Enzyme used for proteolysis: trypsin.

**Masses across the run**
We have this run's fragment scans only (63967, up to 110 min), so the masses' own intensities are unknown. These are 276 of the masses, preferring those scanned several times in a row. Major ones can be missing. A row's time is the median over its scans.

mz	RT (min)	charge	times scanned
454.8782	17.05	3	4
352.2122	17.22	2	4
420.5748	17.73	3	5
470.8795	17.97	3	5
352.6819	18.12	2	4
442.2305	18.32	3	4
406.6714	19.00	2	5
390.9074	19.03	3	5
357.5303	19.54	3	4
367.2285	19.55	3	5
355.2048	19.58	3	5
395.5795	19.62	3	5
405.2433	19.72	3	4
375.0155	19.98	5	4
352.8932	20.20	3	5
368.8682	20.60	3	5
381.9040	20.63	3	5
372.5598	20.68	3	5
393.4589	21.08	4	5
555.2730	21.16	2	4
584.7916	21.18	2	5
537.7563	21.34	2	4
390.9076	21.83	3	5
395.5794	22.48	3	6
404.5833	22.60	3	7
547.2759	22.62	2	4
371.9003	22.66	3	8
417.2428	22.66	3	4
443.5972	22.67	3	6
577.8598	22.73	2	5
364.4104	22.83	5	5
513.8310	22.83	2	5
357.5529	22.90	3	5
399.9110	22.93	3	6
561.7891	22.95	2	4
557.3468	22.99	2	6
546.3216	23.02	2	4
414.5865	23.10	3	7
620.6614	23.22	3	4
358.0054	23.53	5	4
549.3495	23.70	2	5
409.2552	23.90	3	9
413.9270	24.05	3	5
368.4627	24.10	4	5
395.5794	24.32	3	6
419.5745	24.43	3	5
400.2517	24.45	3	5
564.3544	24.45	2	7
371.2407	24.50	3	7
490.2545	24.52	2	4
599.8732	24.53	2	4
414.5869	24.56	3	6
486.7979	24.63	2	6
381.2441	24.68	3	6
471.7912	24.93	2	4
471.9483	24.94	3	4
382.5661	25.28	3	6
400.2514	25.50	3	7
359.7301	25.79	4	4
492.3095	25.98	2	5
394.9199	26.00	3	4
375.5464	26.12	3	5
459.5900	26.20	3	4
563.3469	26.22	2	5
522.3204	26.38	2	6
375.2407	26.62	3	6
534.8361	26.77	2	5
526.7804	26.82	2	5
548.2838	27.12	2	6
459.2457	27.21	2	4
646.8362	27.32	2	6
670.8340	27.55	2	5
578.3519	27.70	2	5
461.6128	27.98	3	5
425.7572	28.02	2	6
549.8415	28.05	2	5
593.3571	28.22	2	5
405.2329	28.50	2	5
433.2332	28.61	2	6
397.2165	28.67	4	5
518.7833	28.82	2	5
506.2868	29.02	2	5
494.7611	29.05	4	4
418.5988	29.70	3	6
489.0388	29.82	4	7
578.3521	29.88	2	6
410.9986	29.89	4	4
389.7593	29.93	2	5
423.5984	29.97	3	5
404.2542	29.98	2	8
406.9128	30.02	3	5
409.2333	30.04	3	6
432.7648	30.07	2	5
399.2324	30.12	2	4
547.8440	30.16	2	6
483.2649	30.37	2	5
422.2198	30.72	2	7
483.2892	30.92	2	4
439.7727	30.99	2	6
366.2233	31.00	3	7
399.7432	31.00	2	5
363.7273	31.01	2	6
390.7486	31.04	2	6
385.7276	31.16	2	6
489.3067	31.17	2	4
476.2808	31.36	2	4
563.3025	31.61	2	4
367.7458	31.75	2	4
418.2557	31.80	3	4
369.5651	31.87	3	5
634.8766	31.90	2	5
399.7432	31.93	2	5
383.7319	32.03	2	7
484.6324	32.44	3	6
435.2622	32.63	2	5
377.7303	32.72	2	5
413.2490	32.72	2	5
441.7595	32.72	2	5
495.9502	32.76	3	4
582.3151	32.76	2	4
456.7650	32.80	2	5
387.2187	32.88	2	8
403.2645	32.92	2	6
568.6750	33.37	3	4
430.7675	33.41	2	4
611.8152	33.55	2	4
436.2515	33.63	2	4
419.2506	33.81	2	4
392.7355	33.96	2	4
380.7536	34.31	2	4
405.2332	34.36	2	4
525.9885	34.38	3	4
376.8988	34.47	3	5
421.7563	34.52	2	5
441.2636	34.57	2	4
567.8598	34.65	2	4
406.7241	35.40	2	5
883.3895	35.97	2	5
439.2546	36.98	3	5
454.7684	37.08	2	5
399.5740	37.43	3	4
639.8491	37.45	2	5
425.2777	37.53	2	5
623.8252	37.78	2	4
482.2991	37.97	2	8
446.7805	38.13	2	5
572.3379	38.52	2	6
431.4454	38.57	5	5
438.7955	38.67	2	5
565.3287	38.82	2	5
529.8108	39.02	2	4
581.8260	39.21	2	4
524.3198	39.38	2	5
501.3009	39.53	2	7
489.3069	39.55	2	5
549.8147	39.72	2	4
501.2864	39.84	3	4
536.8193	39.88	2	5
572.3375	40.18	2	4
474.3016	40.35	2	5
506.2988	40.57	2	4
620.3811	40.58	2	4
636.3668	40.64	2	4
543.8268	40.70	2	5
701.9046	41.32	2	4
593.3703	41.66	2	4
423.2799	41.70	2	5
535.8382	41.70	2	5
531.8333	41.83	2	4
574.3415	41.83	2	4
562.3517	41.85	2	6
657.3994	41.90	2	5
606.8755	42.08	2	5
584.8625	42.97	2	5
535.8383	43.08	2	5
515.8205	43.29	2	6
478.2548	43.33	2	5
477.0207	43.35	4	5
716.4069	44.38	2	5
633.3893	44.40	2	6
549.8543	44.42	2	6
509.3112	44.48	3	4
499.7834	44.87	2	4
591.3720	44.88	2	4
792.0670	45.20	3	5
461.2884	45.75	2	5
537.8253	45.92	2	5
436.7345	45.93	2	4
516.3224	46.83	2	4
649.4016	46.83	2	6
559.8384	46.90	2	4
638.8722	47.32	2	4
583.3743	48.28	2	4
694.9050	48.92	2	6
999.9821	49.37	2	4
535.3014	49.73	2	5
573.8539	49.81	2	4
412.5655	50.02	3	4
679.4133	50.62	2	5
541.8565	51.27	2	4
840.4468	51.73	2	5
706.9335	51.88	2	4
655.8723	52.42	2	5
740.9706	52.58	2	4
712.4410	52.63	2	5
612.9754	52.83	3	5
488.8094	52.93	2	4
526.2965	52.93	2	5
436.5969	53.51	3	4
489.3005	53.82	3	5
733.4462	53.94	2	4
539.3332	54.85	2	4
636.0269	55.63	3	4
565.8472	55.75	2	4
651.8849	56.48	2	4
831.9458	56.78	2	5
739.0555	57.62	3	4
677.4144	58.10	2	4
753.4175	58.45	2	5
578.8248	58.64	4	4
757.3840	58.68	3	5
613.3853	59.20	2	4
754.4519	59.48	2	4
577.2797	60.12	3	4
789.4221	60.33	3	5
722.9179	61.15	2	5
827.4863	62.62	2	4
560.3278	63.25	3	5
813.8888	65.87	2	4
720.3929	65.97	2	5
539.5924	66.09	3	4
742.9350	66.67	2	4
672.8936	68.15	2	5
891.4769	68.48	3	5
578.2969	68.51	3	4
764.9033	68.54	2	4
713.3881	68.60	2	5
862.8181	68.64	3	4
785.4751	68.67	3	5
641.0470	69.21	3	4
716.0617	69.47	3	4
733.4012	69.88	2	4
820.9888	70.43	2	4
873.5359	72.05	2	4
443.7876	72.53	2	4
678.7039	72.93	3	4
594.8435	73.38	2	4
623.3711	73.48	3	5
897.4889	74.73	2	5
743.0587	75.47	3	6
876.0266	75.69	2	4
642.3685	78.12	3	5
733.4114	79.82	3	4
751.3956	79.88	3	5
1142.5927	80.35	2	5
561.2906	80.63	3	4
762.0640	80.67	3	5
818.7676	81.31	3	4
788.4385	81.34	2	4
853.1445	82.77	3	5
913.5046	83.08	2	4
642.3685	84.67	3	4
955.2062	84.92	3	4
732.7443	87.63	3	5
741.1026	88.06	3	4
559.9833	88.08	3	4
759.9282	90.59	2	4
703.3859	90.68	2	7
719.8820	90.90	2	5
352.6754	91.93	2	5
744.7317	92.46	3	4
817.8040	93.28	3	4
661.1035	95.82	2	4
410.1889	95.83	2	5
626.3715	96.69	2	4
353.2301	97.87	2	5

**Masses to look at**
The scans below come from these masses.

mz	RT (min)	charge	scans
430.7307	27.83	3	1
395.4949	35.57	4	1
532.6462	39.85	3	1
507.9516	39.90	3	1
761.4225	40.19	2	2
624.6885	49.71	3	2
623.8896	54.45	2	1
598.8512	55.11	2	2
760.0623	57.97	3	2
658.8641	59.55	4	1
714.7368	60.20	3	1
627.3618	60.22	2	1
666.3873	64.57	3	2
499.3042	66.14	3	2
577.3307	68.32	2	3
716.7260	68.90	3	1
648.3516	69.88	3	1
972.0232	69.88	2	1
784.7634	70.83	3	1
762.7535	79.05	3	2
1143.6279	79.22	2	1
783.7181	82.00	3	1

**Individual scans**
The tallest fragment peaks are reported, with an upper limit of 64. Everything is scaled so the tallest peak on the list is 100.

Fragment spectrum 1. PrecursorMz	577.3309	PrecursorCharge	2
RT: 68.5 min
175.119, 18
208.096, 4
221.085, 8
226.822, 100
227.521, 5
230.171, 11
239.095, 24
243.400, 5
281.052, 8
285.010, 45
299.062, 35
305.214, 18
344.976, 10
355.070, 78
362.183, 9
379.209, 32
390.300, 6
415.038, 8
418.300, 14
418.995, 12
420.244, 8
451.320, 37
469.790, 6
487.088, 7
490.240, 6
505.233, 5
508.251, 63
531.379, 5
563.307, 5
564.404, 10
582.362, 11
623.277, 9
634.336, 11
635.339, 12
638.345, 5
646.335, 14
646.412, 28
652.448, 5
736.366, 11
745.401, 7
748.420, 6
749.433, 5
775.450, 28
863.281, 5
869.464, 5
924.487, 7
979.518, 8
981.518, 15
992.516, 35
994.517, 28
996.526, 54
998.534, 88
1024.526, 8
Leading candidate: (tmtpro)-LIDEFGR
Confidence: 98%
Marked peaks: y1 = 175.119; y3 = 379.209; y4 = 508.251; y5 = 623.277; y6 = 736.366; b1 = 418.300; b2 = 531.379; b3 = 646.412; b4 = 775.450; y3-NH3 = 362.183; y4-H2O = 490.240; a1 = 390.300; internal-IDEF = 505.233; whole tag = 305.214

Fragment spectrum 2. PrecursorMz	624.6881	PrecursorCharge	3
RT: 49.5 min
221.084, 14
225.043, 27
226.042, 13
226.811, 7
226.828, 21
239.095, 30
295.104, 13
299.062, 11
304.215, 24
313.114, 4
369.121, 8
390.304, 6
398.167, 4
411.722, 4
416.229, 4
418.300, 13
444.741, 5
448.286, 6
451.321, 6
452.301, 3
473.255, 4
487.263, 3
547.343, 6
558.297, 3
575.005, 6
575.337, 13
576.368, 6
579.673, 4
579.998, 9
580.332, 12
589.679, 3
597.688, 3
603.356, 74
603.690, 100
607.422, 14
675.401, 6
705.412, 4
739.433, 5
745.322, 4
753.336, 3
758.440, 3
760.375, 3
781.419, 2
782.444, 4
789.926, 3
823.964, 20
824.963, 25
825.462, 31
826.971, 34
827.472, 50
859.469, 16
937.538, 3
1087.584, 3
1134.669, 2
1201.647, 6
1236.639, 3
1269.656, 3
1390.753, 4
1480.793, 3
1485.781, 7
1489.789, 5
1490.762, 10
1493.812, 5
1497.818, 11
Leading candidate: (tmtpro)-IEQM(ox)LSQDK(tmtpro)R
Confidence: 90%
Marked peaks: y2 = 607.422; y2^2+ = 304.215; y5 = 937.538; b1 = 418.300; b2 = 547.343; b3 = 675.401; b4-CH4SO = 758.440; b8-CH4SO = 1201.647; a1 = 390.304; prec-CH4SO^3+ = 603.356; prec-CH4SO^3+ isotope = 603.690

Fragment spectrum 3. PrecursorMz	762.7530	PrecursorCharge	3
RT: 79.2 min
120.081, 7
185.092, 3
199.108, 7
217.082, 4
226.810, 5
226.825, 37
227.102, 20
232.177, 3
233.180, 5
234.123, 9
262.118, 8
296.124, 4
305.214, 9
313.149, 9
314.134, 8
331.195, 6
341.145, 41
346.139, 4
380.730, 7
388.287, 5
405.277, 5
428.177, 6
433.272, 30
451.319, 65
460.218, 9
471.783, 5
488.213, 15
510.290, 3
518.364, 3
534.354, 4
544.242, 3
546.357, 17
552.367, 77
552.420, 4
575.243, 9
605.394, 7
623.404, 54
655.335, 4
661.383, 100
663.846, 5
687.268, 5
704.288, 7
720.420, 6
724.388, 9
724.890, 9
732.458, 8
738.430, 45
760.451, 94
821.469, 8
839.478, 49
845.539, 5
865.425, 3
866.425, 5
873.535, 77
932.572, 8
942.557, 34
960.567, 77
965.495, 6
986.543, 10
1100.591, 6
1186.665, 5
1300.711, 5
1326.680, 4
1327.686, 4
Leading candidate: (tmtpro)-QIDVLSPENFTDATK(tmtpro)
Confidence: 99%
Marked peaks: y1 = 451.319; y2 = 552.367; y3 = 623.404; y4 = 738.430; y5 = 839.478; y6 = 986.543; y7 = 1100.591; y9 = 1326.680; y9^2+ = 663.846; b1 = 433.272; b2 = 546.357; b3 = 661.383; b4 = 760.451; b5 = 873.535; b6 = 960.567; b8 = 1186.665; b9 = 1300.711; y2-H2O = 534.354; y3-H2O = 605.394; y4-H2O = 720.420; y5-H2O = 821.469; y9-NH3^2+ = 655.335; b6-H2O = 942.557; a1 = 405.277; a2 = 518.364; a4 = 732.458; a5 = 845.539; a6 = 932.572; internal-SP = 185.092; internal-PE-CO = 199.108; internal-TD = 217.082; internal-PE = 227.102; internal-NF-CO = 234.123; internal-NF = 262.118; internal-SPE-H2O = 296.124; internal-SPE = 314.134; internal-PEN = 341.145; internal-SPEN = 428.177; internal-PENF = 488.213; internal-PENFTD = 704.288; F immonium = 120.081; whole tag = 305.214; y9 isotope = 1327.686

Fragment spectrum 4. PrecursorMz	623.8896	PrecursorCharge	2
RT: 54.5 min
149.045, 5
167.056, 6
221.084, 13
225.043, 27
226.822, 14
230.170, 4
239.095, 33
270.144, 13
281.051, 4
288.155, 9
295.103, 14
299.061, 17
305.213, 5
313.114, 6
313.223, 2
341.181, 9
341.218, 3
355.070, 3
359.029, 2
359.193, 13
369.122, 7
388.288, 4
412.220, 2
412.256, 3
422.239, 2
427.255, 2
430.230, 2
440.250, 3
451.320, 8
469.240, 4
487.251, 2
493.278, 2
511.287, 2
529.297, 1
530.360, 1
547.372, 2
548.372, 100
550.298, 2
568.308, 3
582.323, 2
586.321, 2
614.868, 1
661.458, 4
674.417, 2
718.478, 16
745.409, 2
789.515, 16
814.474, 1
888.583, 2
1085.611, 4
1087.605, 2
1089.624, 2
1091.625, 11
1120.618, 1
Leading candidate: STVAVAGLPK(tmtpro)
Confidence: 99%
Marked peaks: y1 = 451.320; y2 = 548.372; y3 = 661.458; y4 = 718.478; y5 = 789.515; y6 = 888.583; b3 = 288.155; b4 = 359.193; b6 = 529.297; b7 = 586.321; y2-H2O = 530.360; b3-H2O = 270.144; b4-H2O = 341.181; b5-H2O = 440.250; b6-H2O = 511.287; b7-H2O = 568.308; internal-VAVA = 341.218; whole tag = 305.213

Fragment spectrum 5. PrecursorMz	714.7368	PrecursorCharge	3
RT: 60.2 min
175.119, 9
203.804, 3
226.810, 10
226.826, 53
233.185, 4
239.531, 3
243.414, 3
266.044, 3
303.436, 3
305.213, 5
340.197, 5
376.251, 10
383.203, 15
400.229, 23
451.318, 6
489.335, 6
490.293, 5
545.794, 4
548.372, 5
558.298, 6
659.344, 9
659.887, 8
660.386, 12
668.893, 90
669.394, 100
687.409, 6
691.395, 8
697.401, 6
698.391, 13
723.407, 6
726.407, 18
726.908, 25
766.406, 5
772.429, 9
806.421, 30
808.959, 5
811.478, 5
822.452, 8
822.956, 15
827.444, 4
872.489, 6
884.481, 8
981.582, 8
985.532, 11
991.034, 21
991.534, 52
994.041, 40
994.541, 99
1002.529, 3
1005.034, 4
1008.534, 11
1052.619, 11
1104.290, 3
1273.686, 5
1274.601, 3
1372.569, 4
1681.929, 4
Leading candidate: (tmtpro)-ALSDDQRAGILAQVPAGR
Confidence: 99%
Marked peaks: y1 = 175.119; y4 = 400.229; y7 = 698.391; y8 = 811.478; y10 = 981.582; y11 = 1052.619; y13^2+ = 668.893; y14^2+ = 726.407; b1 = 376.251; b2 = 489.335; b4 = 691.395; b5 = 806.421; b7^2+ = 545.794; b13^2+ = 822.452; y4-NH3 = 383.203; y13-NH3^2+ = 660.386; a3 = 548.372; whole tag = 305.213; y13^2+ isotope = 669.394; y14^2+ isotope = 726.908; b13^2+ isotope = 822.956

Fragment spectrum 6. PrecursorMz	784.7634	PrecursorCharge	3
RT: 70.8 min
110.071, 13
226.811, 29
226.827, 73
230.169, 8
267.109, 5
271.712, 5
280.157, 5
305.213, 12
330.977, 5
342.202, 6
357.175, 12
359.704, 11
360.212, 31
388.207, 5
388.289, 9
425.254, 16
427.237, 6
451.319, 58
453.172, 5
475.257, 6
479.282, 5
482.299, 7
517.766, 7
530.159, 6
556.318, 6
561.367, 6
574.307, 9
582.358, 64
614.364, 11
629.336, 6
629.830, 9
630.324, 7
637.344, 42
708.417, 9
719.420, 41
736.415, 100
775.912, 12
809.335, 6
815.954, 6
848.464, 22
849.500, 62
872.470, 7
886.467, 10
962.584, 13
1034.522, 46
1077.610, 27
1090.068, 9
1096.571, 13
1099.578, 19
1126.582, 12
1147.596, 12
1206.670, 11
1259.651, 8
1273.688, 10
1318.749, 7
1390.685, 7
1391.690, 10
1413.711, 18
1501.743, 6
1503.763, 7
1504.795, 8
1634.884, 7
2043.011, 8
Leading candidate: (tmtpro)-SSGTVILDQLGEEHMK(tmtpro)
Confidence: 99%
Marked peaks: y1 = 451.319; y2 = 582.358; y3 = 719.420; y3^2+ = 360.212; y4 = 848.464; y6 = 1034.522; y6^2+ = 517.766; y7 = 1147.596; y7^2+ = 574.307; y9 = 1390.685; y10 = 1503.763; b2 = 479.282; b4 = 637.344; b5 = 736.415; b6 = 849.500; b7 = 962.584; b8 = 1077.610; b10 = 1318.749; b12 = 1504.795; y8-H2O^2+ = 629.336; y8-NH3^2+ = 629.830; a5 = 708.417; internal-EH = 267.109; internal-ILD = 342.202; internal-LDQ = 357.175; internal-GEEH = 453.172; H immonium = 110.071; whole tag = 305.213; y9 isotope = 1391.690

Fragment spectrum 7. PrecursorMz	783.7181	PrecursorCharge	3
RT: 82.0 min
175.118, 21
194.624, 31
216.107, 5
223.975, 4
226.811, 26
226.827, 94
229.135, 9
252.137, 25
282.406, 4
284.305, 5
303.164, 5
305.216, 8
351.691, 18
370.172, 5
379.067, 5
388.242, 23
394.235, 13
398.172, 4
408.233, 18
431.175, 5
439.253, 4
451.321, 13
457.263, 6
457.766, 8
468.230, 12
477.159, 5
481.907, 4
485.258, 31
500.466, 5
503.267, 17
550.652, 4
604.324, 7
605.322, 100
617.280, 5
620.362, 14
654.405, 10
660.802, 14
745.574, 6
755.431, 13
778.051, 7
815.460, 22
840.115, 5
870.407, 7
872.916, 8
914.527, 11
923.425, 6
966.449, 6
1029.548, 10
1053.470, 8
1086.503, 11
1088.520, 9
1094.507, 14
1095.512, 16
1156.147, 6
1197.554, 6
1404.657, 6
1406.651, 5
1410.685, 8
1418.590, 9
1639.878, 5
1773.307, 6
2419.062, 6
Leading candidate: (tmtpro)-GENPLVDSYSAFFDN(deam)GRR
Confidence: 90%
Marked peaks: y1 = 175.118; y3 = 388.242; y3^2+ = 194.624; y4 = 503.267; y4^2+ = 252.137; y10^2+ = 617.280; y11^2+ = 660.802; y15^2+ = 872.916; b3 = 605.322; b5 = 815.460; b6 = 914.527; b7 = 1029.548; y4-H2O = 485.258; y8-NH3 = 966.449; y9-NH3 = 1053.470; y12-NH3 = 1418.590; prec-NH3^3+ = 778.051; whole tag = 305.216

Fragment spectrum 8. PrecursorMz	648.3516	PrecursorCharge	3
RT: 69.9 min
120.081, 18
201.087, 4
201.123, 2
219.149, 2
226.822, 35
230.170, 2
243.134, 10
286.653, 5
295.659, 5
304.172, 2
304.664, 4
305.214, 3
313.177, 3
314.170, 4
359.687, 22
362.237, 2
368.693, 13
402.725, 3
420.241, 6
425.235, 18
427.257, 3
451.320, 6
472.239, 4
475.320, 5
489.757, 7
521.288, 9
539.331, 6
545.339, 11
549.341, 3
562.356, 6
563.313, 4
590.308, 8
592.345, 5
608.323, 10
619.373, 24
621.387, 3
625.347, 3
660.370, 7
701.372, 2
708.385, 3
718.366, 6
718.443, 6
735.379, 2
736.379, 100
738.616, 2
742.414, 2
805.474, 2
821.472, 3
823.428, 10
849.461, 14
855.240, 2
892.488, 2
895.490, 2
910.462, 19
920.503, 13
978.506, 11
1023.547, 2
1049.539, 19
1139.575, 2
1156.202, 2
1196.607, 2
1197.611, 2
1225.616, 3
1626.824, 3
Leading candidate: (tmtpro)-GLSGVSDISYDTVVAR
Confidence: 99%
Marked peaks: y5 = 545.339; y6 = 660.370; y7 = 823.428; y8 = 910.462; y9 = 1023.547; y11 = 1225.616; b1 = 362.237; b2 = 475.320; b3 = 562.356; b4 = 619.373; b5 = 718.443; b6 = 805.474; b7 = 920.503; whole tag = 305.214

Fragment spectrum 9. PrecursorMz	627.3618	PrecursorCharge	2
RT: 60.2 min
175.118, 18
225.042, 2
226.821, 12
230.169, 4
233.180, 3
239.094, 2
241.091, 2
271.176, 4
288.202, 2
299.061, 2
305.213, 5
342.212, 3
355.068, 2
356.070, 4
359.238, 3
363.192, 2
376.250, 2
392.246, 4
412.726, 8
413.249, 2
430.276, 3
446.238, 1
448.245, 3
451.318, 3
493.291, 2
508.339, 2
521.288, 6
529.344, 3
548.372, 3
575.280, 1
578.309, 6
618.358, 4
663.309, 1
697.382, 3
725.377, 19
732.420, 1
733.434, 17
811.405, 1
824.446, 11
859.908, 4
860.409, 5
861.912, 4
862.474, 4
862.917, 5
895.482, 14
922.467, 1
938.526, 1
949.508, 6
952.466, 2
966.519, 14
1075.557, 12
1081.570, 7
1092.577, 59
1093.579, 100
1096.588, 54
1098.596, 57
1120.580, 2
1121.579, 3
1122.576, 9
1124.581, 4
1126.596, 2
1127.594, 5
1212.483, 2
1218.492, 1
Leading candidate: (tmtpro)-SEGFVAAIR
Confidence: 99%
Marked peaks: y1 = 175.118; y2 = 288.202; y3 = 359.238; y4 = 430.276; y5 = 529.344; y7 = 733.434; y8 = 862.474; b1 = 392.246; b2 = 521.288; b3 = 578.309; b4 = 725.377; b5 = 824.446; b6 = 895.482; b7 = 966.519; y2-NH3 = 271.176; y3-NH3 = 342.212; y4-NH3 = 413.249; a2 = 493.291; a4 = 697.382; a7 = 938.526; prec-H2O^2+ = 618.358; whole tag = 305.213

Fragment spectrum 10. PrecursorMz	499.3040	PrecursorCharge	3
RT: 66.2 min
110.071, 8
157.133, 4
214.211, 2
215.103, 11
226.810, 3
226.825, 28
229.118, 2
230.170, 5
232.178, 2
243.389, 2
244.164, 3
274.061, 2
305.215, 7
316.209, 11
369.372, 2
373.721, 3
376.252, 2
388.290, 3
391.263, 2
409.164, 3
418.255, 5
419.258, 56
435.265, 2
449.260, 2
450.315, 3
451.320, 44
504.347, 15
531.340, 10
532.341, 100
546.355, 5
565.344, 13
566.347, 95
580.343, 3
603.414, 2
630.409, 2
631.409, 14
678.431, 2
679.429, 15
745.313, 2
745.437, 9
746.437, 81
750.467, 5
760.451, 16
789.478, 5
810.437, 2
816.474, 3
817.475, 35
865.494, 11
Leading candidate: (tmtpro)-NIVDAIDK(tmtpro)
Confidence: 99%
Marked peaks: y1 = 451.320; y2 = 566.347; y3 = 679.429; y4 = 750.467; y5 = 865.494; b1 = 419.258; b2 = 532.341; b3 = 631.409; b4 = 746.437; b5 = 817.475; a1 = 391.263; a2 = 504.347; a3 = 603.414; a5 = 789.478; internal-VD = 215.103; internal-ID = 229.118; whole tag = 305.215

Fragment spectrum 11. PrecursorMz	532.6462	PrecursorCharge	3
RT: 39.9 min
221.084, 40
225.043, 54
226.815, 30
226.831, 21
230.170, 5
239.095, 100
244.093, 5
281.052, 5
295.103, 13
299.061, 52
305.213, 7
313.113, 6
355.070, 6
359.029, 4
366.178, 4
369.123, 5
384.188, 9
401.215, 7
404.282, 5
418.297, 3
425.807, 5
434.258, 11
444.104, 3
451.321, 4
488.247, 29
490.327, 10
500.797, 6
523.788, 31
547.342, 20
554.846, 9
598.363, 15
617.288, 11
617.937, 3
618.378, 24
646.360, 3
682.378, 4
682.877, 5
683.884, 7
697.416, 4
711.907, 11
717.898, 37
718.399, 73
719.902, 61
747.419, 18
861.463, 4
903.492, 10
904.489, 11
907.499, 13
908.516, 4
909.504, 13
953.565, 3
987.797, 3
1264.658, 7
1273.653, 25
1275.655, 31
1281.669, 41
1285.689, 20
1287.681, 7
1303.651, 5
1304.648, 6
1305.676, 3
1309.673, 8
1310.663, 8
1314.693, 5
Leading candidate: (tmtpro)-LK(tmtpro)EESPER
Confidence: 90%
Marked peaks: y3 = 401.215; y4 = 488.247; y5 = 617.288; b1 = 418.297; b2^2+ = 425.807; b3^2+ = 490.327; b4^2+ = 554.846; b5^2+ = 598.363; y3-NH3 = 384.188; whole tag = 305.213

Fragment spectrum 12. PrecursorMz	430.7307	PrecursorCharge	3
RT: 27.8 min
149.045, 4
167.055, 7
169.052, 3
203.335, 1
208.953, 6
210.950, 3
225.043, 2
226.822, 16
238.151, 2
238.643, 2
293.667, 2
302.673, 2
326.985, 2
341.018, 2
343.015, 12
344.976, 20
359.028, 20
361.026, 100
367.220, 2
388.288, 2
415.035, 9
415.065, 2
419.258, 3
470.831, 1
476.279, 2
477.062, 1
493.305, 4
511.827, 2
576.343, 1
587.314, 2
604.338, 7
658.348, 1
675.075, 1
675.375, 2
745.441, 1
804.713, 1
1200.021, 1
Leading candidate: unidentified

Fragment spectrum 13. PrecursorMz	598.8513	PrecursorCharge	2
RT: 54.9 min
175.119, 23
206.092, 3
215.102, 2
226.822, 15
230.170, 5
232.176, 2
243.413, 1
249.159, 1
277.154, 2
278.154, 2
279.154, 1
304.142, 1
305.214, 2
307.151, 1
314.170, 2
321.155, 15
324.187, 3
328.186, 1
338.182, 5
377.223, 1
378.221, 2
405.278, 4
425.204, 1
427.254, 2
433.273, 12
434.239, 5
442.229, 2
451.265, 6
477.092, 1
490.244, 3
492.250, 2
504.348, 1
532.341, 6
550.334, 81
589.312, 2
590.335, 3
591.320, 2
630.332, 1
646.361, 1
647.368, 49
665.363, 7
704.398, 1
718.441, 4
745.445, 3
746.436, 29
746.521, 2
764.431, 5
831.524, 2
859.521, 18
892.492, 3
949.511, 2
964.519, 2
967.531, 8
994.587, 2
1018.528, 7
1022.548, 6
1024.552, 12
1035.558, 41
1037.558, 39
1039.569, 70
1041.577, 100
Leading candidate: (tmtpro)-QVDVLYR
Confidence: 99%
Marked peaks: y1 = 175.119; y2 = 338.182; y3 = 451.265; y4 = 550.334; y5 = 665.363; y6 = 764.431; b1 = 433.273; b2 = 532.341; b3 = 647.368; b4 = 746.436; b5 = 859.521; y2-NH3 = 321.155; y3-NH3 = 434.239; a1 = 405.278; a2 = 504.348; a4 = 718.441; a5 = 831.524; prec-NH3^2+ = 590.335; internal-VD = 215.102; internal-LY-CO = 249.159; internal-LY = 277.154; internal-VDV = 314.170; internal-DVL = 328.186; internal-VDVL = 427.254; whole tag = 305.214

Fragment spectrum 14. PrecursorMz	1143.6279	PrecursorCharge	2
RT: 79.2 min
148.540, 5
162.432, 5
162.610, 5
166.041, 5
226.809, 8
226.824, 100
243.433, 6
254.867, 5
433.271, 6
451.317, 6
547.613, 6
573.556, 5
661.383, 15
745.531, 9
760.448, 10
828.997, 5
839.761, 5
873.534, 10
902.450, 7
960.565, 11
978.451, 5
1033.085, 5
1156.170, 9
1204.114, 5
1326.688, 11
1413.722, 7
Same neutral mass as scan 3, at another charge and at about the same time. Recurring here: scan 3's b1, b3, b4, b5, b6, y1 and y9.
Leading candidate: (tmtpro)-QIDVLSPENFTDATK(tmtpro)
Confidence: 90%
Marked peaks: y1 = 451.317; y9 = 1326.688; y10 = 1413.722; b1 = 433.271; b3 = 661.383; b4 = 760.448; b5 = 873.534; b6 = 960.565

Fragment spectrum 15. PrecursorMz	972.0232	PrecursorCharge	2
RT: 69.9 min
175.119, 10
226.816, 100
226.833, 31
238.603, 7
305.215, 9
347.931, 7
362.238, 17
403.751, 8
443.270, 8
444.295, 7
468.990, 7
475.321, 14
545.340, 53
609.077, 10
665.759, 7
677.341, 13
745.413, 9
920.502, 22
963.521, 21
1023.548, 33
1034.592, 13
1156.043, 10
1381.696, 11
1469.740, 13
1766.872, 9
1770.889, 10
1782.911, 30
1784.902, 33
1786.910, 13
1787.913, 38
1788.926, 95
The same neutral mass as scan 8, in a different charge state and at about the same time. Recurring here: that scan's b1, b2, b7, y5 and y9.
Leading candidate: (tmtpro)-GLSGVSDISYDTVVAR
Confidence: 90%
Marked peaks: y1 = 175.119; y4 = 444.295; y5 = 545.340; y9 = 1023.548; y13 = 1381.696; b1 = 362.238; b2 = 475.321; b7 = 920.502; prec-NH3^2+ = 963.521; whole tag = 305.215

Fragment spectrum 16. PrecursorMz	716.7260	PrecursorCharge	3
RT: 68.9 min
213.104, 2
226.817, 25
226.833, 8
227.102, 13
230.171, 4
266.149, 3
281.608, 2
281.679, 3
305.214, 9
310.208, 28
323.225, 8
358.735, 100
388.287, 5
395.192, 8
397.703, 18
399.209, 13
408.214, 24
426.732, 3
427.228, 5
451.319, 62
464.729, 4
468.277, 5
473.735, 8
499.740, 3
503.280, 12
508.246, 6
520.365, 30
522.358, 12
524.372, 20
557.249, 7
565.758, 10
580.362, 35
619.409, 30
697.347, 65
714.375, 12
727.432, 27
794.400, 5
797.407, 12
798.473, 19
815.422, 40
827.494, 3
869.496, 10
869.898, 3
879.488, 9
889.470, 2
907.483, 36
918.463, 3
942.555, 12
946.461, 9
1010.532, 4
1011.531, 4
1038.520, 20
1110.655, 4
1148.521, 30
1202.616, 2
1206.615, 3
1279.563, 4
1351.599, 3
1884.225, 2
Leading candidate: (tmtpro)-YNDPLMPAPEPPAK(tmtpro)
Confidence: 99%
Marked peaks: y1 = 451.319; y2 = 522.358; y3 = 619.409; y3^2+ = 310.208; y4^2+ = 358.735; y6 = 942.555; y8 = 1110.655; b1 = 468.277; b3 = 697.347; b4 = 794.400; b5 = 907.483; b6 = 1038.520; b8 = 1206.615; y5-H2O = 827.494; b5-H2O = 889.470; a5 = 879.488; a6 = 1010.532; internal-PE = 227.102; internal-PAP = 266.149; internal-PAPE = 395.192; whole tag = 305.214; a6 isotope = 1011.531

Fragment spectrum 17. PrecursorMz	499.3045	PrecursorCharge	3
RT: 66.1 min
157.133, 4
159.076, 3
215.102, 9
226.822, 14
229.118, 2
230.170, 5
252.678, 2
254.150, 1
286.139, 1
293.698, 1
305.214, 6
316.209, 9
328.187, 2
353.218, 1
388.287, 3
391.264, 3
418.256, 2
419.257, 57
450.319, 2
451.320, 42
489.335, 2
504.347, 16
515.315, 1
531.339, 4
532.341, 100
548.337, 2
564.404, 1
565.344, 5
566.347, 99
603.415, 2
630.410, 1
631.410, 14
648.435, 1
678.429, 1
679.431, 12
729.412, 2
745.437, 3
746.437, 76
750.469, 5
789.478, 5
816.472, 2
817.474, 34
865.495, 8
Same precursor as scan 10 and at about the same time. Shared peaks include that scan's b3, b4, b5, y1, y2, y3, y4 and y5.
Leading candidate: (tmtpro)-NIVDAIDK(tmtpro)
Confidence: 99%
Marked peaks: y1 = 451.320; y2 = 566.347; y3 = 679.431; y4 = 750.469; y5 = 865.495; b1 = 419.257; b2 = 532.341; b3 = 631.410; b4 = 746.437; b5 = 817.474; y2-H2O = 548.337; b2-NH3 = 515.315; b4-NH3 = 729.412; a1 = 391.264; a2 = 504.347; a3 = 603.415; a5 = 789.478; internal-VD = 215.102; internal-ID = 229.118; internal-VDA = 286.139; internal-IVD = 328.187; whole tag = 305.214

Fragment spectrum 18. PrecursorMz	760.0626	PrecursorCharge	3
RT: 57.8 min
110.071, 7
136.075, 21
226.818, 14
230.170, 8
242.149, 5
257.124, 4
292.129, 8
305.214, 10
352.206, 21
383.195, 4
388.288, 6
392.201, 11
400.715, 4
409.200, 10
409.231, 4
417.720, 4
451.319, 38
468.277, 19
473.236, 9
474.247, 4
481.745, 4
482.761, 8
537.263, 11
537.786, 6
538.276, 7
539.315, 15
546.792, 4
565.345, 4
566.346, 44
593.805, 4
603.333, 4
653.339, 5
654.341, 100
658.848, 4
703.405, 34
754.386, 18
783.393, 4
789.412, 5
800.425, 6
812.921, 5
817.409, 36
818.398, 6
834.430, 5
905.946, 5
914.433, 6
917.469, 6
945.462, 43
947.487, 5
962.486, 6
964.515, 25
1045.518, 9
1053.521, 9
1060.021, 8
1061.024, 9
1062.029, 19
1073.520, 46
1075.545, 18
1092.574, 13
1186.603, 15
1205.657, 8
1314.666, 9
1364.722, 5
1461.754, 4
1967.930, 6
Leading candidate: (tmtpro)-YADYQQIQFNHDK(tmtpro)
Confidence: 99%
Marked peaks: y1 = 451.319; y2 = 566.346; y3 = 703.405; y3^2+ = 352.206; y4^2+ = 409.231; y5 = 964.515; y5^2+ = 482.761; y6 = 1092.574; y6^2+ = 546.792; y7 = 1205.657; y7^2+ = 603.333; y10^2+ = 812.921; y12^2+ = 905.946; b1 = 468.277; b2 = 539.315; b3 = 654.341; b4 = 817.409; b5 = 945.462; b6 = 1073.520; b7 = 1186.603; b8 = 1314.666; b12^2+ = 914.433; y4-NH3 = 800.425; y4-NH3^2+ = 400.715; y5-NH3 = 947.487; y5-NH3^2+ = 474.247; y6-NH3 = 1075.545; y6-H2O^2+ = 537.786; y6-NH3^2+ = 538.276; y8-NH3^2+ = 658.848; a4 = 789.412; a5 = 917.469; prec-NH3^3+ = 754.386; internal-QI = 242.149; internal-QQ = 257.124; internal-YQ = 292.129; H immonium = 110.071; Y immonium = 136.075; whole tag = 305.214

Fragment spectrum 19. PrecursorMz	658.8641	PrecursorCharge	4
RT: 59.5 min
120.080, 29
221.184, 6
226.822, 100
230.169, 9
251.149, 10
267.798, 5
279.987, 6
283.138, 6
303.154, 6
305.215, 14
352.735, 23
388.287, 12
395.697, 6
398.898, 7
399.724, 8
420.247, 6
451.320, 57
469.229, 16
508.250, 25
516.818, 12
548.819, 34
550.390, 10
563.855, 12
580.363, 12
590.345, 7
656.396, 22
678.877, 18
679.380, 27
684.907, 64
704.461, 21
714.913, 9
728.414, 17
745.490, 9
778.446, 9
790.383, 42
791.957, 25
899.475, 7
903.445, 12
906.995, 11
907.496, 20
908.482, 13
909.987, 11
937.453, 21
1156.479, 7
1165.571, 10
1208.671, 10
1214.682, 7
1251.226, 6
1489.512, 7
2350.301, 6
Leading candidate: LHGAEPANFLDVGGGANK(tmtpro)EK(tmtpro)
Confidence: 99%
Marked peaks: y1 = 451.320; y2 = 580.363; y4^2+ = 563.855; y7^2+ = 656.396; y8^2+ = 684.907; y10^2+ = 791.957; b2 = 251.149; b5 = 508.250; b6^2+ = 303.154; b8 = 790.383; b8^2+ = 395.697; b9 = 937.453; b9^2+ = 469.229; b11 = 1165.571; internal-PAN = 283.138; F immonium = 120.080; whole tag = 305.215

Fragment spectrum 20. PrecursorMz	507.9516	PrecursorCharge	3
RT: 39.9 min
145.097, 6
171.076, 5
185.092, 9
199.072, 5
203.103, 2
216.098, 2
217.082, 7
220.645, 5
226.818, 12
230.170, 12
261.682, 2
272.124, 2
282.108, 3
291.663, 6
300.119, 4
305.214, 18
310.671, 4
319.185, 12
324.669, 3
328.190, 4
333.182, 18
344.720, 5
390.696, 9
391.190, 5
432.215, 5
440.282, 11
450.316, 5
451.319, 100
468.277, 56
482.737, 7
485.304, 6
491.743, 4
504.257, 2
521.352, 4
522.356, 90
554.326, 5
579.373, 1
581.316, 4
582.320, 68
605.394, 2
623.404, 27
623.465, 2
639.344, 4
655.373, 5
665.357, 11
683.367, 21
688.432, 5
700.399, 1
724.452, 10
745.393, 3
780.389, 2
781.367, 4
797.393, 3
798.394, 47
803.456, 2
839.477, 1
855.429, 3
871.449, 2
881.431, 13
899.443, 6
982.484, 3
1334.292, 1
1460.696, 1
Leading candidate: (tmtpro)-YNTDTTAK(tmtpro)
Confidence: 99%
Marked peaks: y1 = 451.319; y2 = 522.356; y2^2+ = 261.682; y3 = 623.404; y4 = 724.452; y5 = 839.477; b1 = 468.277; b2 = 582.320; b3 = 683.367; b4 = 798.394; b5 = 899.443; y3-H2O = 605.394; b3-H2O = 665.357; b4-H2O = 780.389; b4-NH3 = 781.367; b5-H2O = 881.431; b6-H2O = 982.484; a1 = 440.282; a2 = 554.326; a3 = 655.373; a5 = 871.449; internal-TT-H2O = 185.092; internal-TD-H2O = 199.072; internal-TT = 203.103; internal-NT = 216.098; internal-TD = 217.082; whole tag = 305.214

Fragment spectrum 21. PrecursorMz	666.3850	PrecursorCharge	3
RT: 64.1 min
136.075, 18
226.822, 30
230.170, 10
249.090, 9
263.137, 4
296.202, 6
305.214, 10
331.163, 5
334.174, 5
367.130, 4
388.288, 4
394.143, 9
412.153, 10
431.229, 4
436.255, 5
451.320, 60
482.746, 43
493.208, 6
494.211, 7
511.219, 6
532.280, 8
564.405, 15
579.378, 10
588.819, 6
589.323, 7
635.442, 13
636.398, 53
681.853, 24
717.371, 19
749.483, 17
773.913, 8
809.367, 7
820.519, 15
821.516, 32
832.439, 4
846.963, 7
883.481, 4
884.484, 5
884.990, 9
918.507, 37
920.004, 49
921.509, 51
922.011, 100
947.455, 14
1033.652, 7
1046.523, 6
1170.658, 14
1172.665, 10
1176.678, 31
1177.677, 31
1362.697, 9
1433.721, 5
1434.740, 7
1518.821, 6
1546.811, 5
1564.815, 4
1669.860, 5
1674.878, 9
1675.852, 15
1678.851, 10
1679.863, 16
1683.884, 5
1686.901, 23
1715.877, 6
Leading candidate: (tmtpro)-MQREDVLGEALK(tmtpro)
Confidence: 99%
Marked peaks: y1 = 451.320; y2 = 564.405; y3 = 635.442; y5 = 821.516; y7 = 1033.652; b1 = 436.255; b5^2+ = 482.746; b6^2+ = 532.280; b7^2+ = 588.819; b9 = 1362.697; b9^2+ = 681.853; b10 = 1433.721; b10^2+ = 717.371; b11 = 1546.811; b11^2+ = 773.913; b4-NH3 = 832.439; b5-NH3 = 947.455; b6-NH3 = 1046.523; a11 = 1518.821; whole tag = 305.214; b7^2+ isotope = 589.323

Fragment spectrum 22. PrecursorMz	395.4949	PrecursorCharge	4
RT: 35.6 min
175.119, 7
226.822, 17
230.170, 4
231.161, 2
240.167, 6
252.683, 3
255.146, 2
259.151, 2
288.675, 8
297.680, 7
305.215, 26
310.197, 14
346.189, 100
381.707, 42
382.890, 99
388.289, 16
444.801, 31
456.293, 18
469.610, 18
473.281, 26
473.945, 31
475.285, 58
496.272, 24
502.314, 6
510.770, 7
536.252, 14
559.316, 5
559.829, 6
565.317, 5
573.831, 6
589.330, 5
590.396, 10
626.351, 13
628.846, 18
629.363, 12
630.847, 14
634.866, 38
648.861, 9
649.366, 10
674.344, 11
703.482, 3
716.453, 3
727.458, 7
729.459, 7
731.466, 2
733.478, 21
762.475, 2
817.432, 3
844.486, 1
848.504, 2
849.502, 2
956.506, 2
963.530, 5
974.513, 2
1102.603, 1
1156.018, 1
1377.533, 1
Leading candidate: (tmtpro)-RDDAPLRK(tmtpro)
Confidence: 98%
Marked peaks: y5^2+ = 444.801; y6^2+ = 502.314; y7^2+ = 559.829; b1^2+ = 231.161; b2^2+ = 288.675; b3^2+ = 346.189; b4^2+ = 381.707; y2-NH3 = 590.396; y3-NH3 = 703.482; b2-NH3 = 559.316; b3-NH3 = 674.344; whole tag = 305.215

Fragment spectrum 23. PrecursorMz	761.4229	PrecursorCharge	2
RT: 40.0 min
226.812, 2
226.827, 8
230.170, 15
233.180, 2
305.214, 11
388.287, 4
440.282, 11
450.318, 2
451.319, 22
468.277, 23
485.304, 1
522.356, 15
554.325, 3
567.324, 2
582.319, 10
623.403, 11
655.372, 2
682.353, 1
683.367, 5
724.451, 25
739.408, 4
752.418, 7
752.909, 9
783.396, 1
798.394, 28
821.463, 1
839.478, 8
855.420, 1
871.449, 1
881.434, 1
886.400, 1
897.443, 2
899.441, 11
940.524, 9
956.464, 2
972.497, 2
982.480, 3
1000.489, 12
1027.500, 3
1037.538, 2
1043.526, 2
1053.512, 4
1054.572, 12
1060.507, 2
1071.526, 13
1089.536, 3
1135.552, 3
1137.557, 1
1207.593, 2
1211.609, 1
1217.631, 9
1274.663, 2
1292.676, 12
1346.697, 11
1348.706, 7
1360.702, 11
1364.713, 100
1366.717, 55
The same neutral mass as scan 20, in a different charge state and at about the same time. Recurring here: that scan's b3, b4, b5, y1, y2, y3, y4 and y5.
Leading candidate: (tmtpro)-YNTDTTAK(tmtpro)
Confidence: 99%
Marked peaks: y1 = 451.319; y2 = 522.356; y3 = 623.403; y4 = 724.451; y5 = 839.478; y6 = 940.524; y7 = 1054.572; b1 = 468.277; b2 = 582.319; b3 = 683.367; b4 = 798.394; b5 = 899.441; b6 = 1000.489; b7 = 1071.526; y5-H2O = 821.463; y7-NH3 = 1037.538; b5-H2O = 881.434; b6-H2O = 982.480; b7-H2O = 1053.512; a1 = 440.282; a2 = 554.325; a3 = 655.372; a5 = 871.449; a6 = 972.497; a7 = 1043.526; prec-H2O^2+ = 752.418; prec-NH3^2+ = 752.909; whole tag = 305.214

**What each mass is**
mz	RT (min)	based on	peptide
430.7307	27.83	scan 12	not assigned
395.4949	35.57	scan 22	(tmtpro)-RDDAPLRK(tmtpro)
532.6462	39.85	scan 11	(tmtpro)-LK(tmtpro)EESPER
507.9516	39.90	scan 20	(tmtpro)-YNTDTTAK(tmtpro)
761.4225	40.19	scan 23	(tmtpro)-YNTDTTAK(tmtpro)
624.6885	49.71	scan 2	(tmtpro)-IEQM(ox)LSQDK(tmtpro)R
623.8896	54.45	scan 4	STVAVAGLPK(tmtpro)
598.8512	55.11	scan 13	(tmtpro)-QVDVLYR
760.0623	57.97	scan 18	(tmtpro)-YADYQQIQFNHDK(tmtpro)
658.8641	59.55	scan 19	LHGAEPANFLDVGGGANK(tmtpro)EK(tmtpro)
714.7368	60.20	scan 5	(tmtpro)-ALSDDQRAGILAQVPAGR
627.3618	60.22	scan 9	(tmtpro)-SEGFVAAIR
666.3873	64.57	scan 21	(tmtpro)-MQREDVLGEALK(tmtpro)
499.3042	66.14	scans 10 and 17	(tmtpro)-NIVDAIDK(tmtpro)
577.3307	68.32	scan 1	(tmtpro)-LIDEFGR
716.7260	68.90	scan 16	(tmtpro)-YNDPLMPAPEPPAK(tmtpro)
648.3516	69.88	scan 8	(tmtpro)-GLSGVSDISYDTVVAR
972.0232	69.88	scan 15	(tmtpro)-GLSGVSDISYDTVVAR
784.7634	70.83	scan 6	(tmtpro)-SSGTVILDQLGEEHMK(tmtpro)
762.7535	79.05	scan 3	(tmtpro)-QIDVLSPENFTDATK(tmtpro)
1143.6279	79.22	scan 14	(tmtpro)-QIDVLSPENFTDATK(tmtpro)
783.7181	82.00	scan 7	(tmtpro)-GENPLVDSYSAFFDN(deam)GRR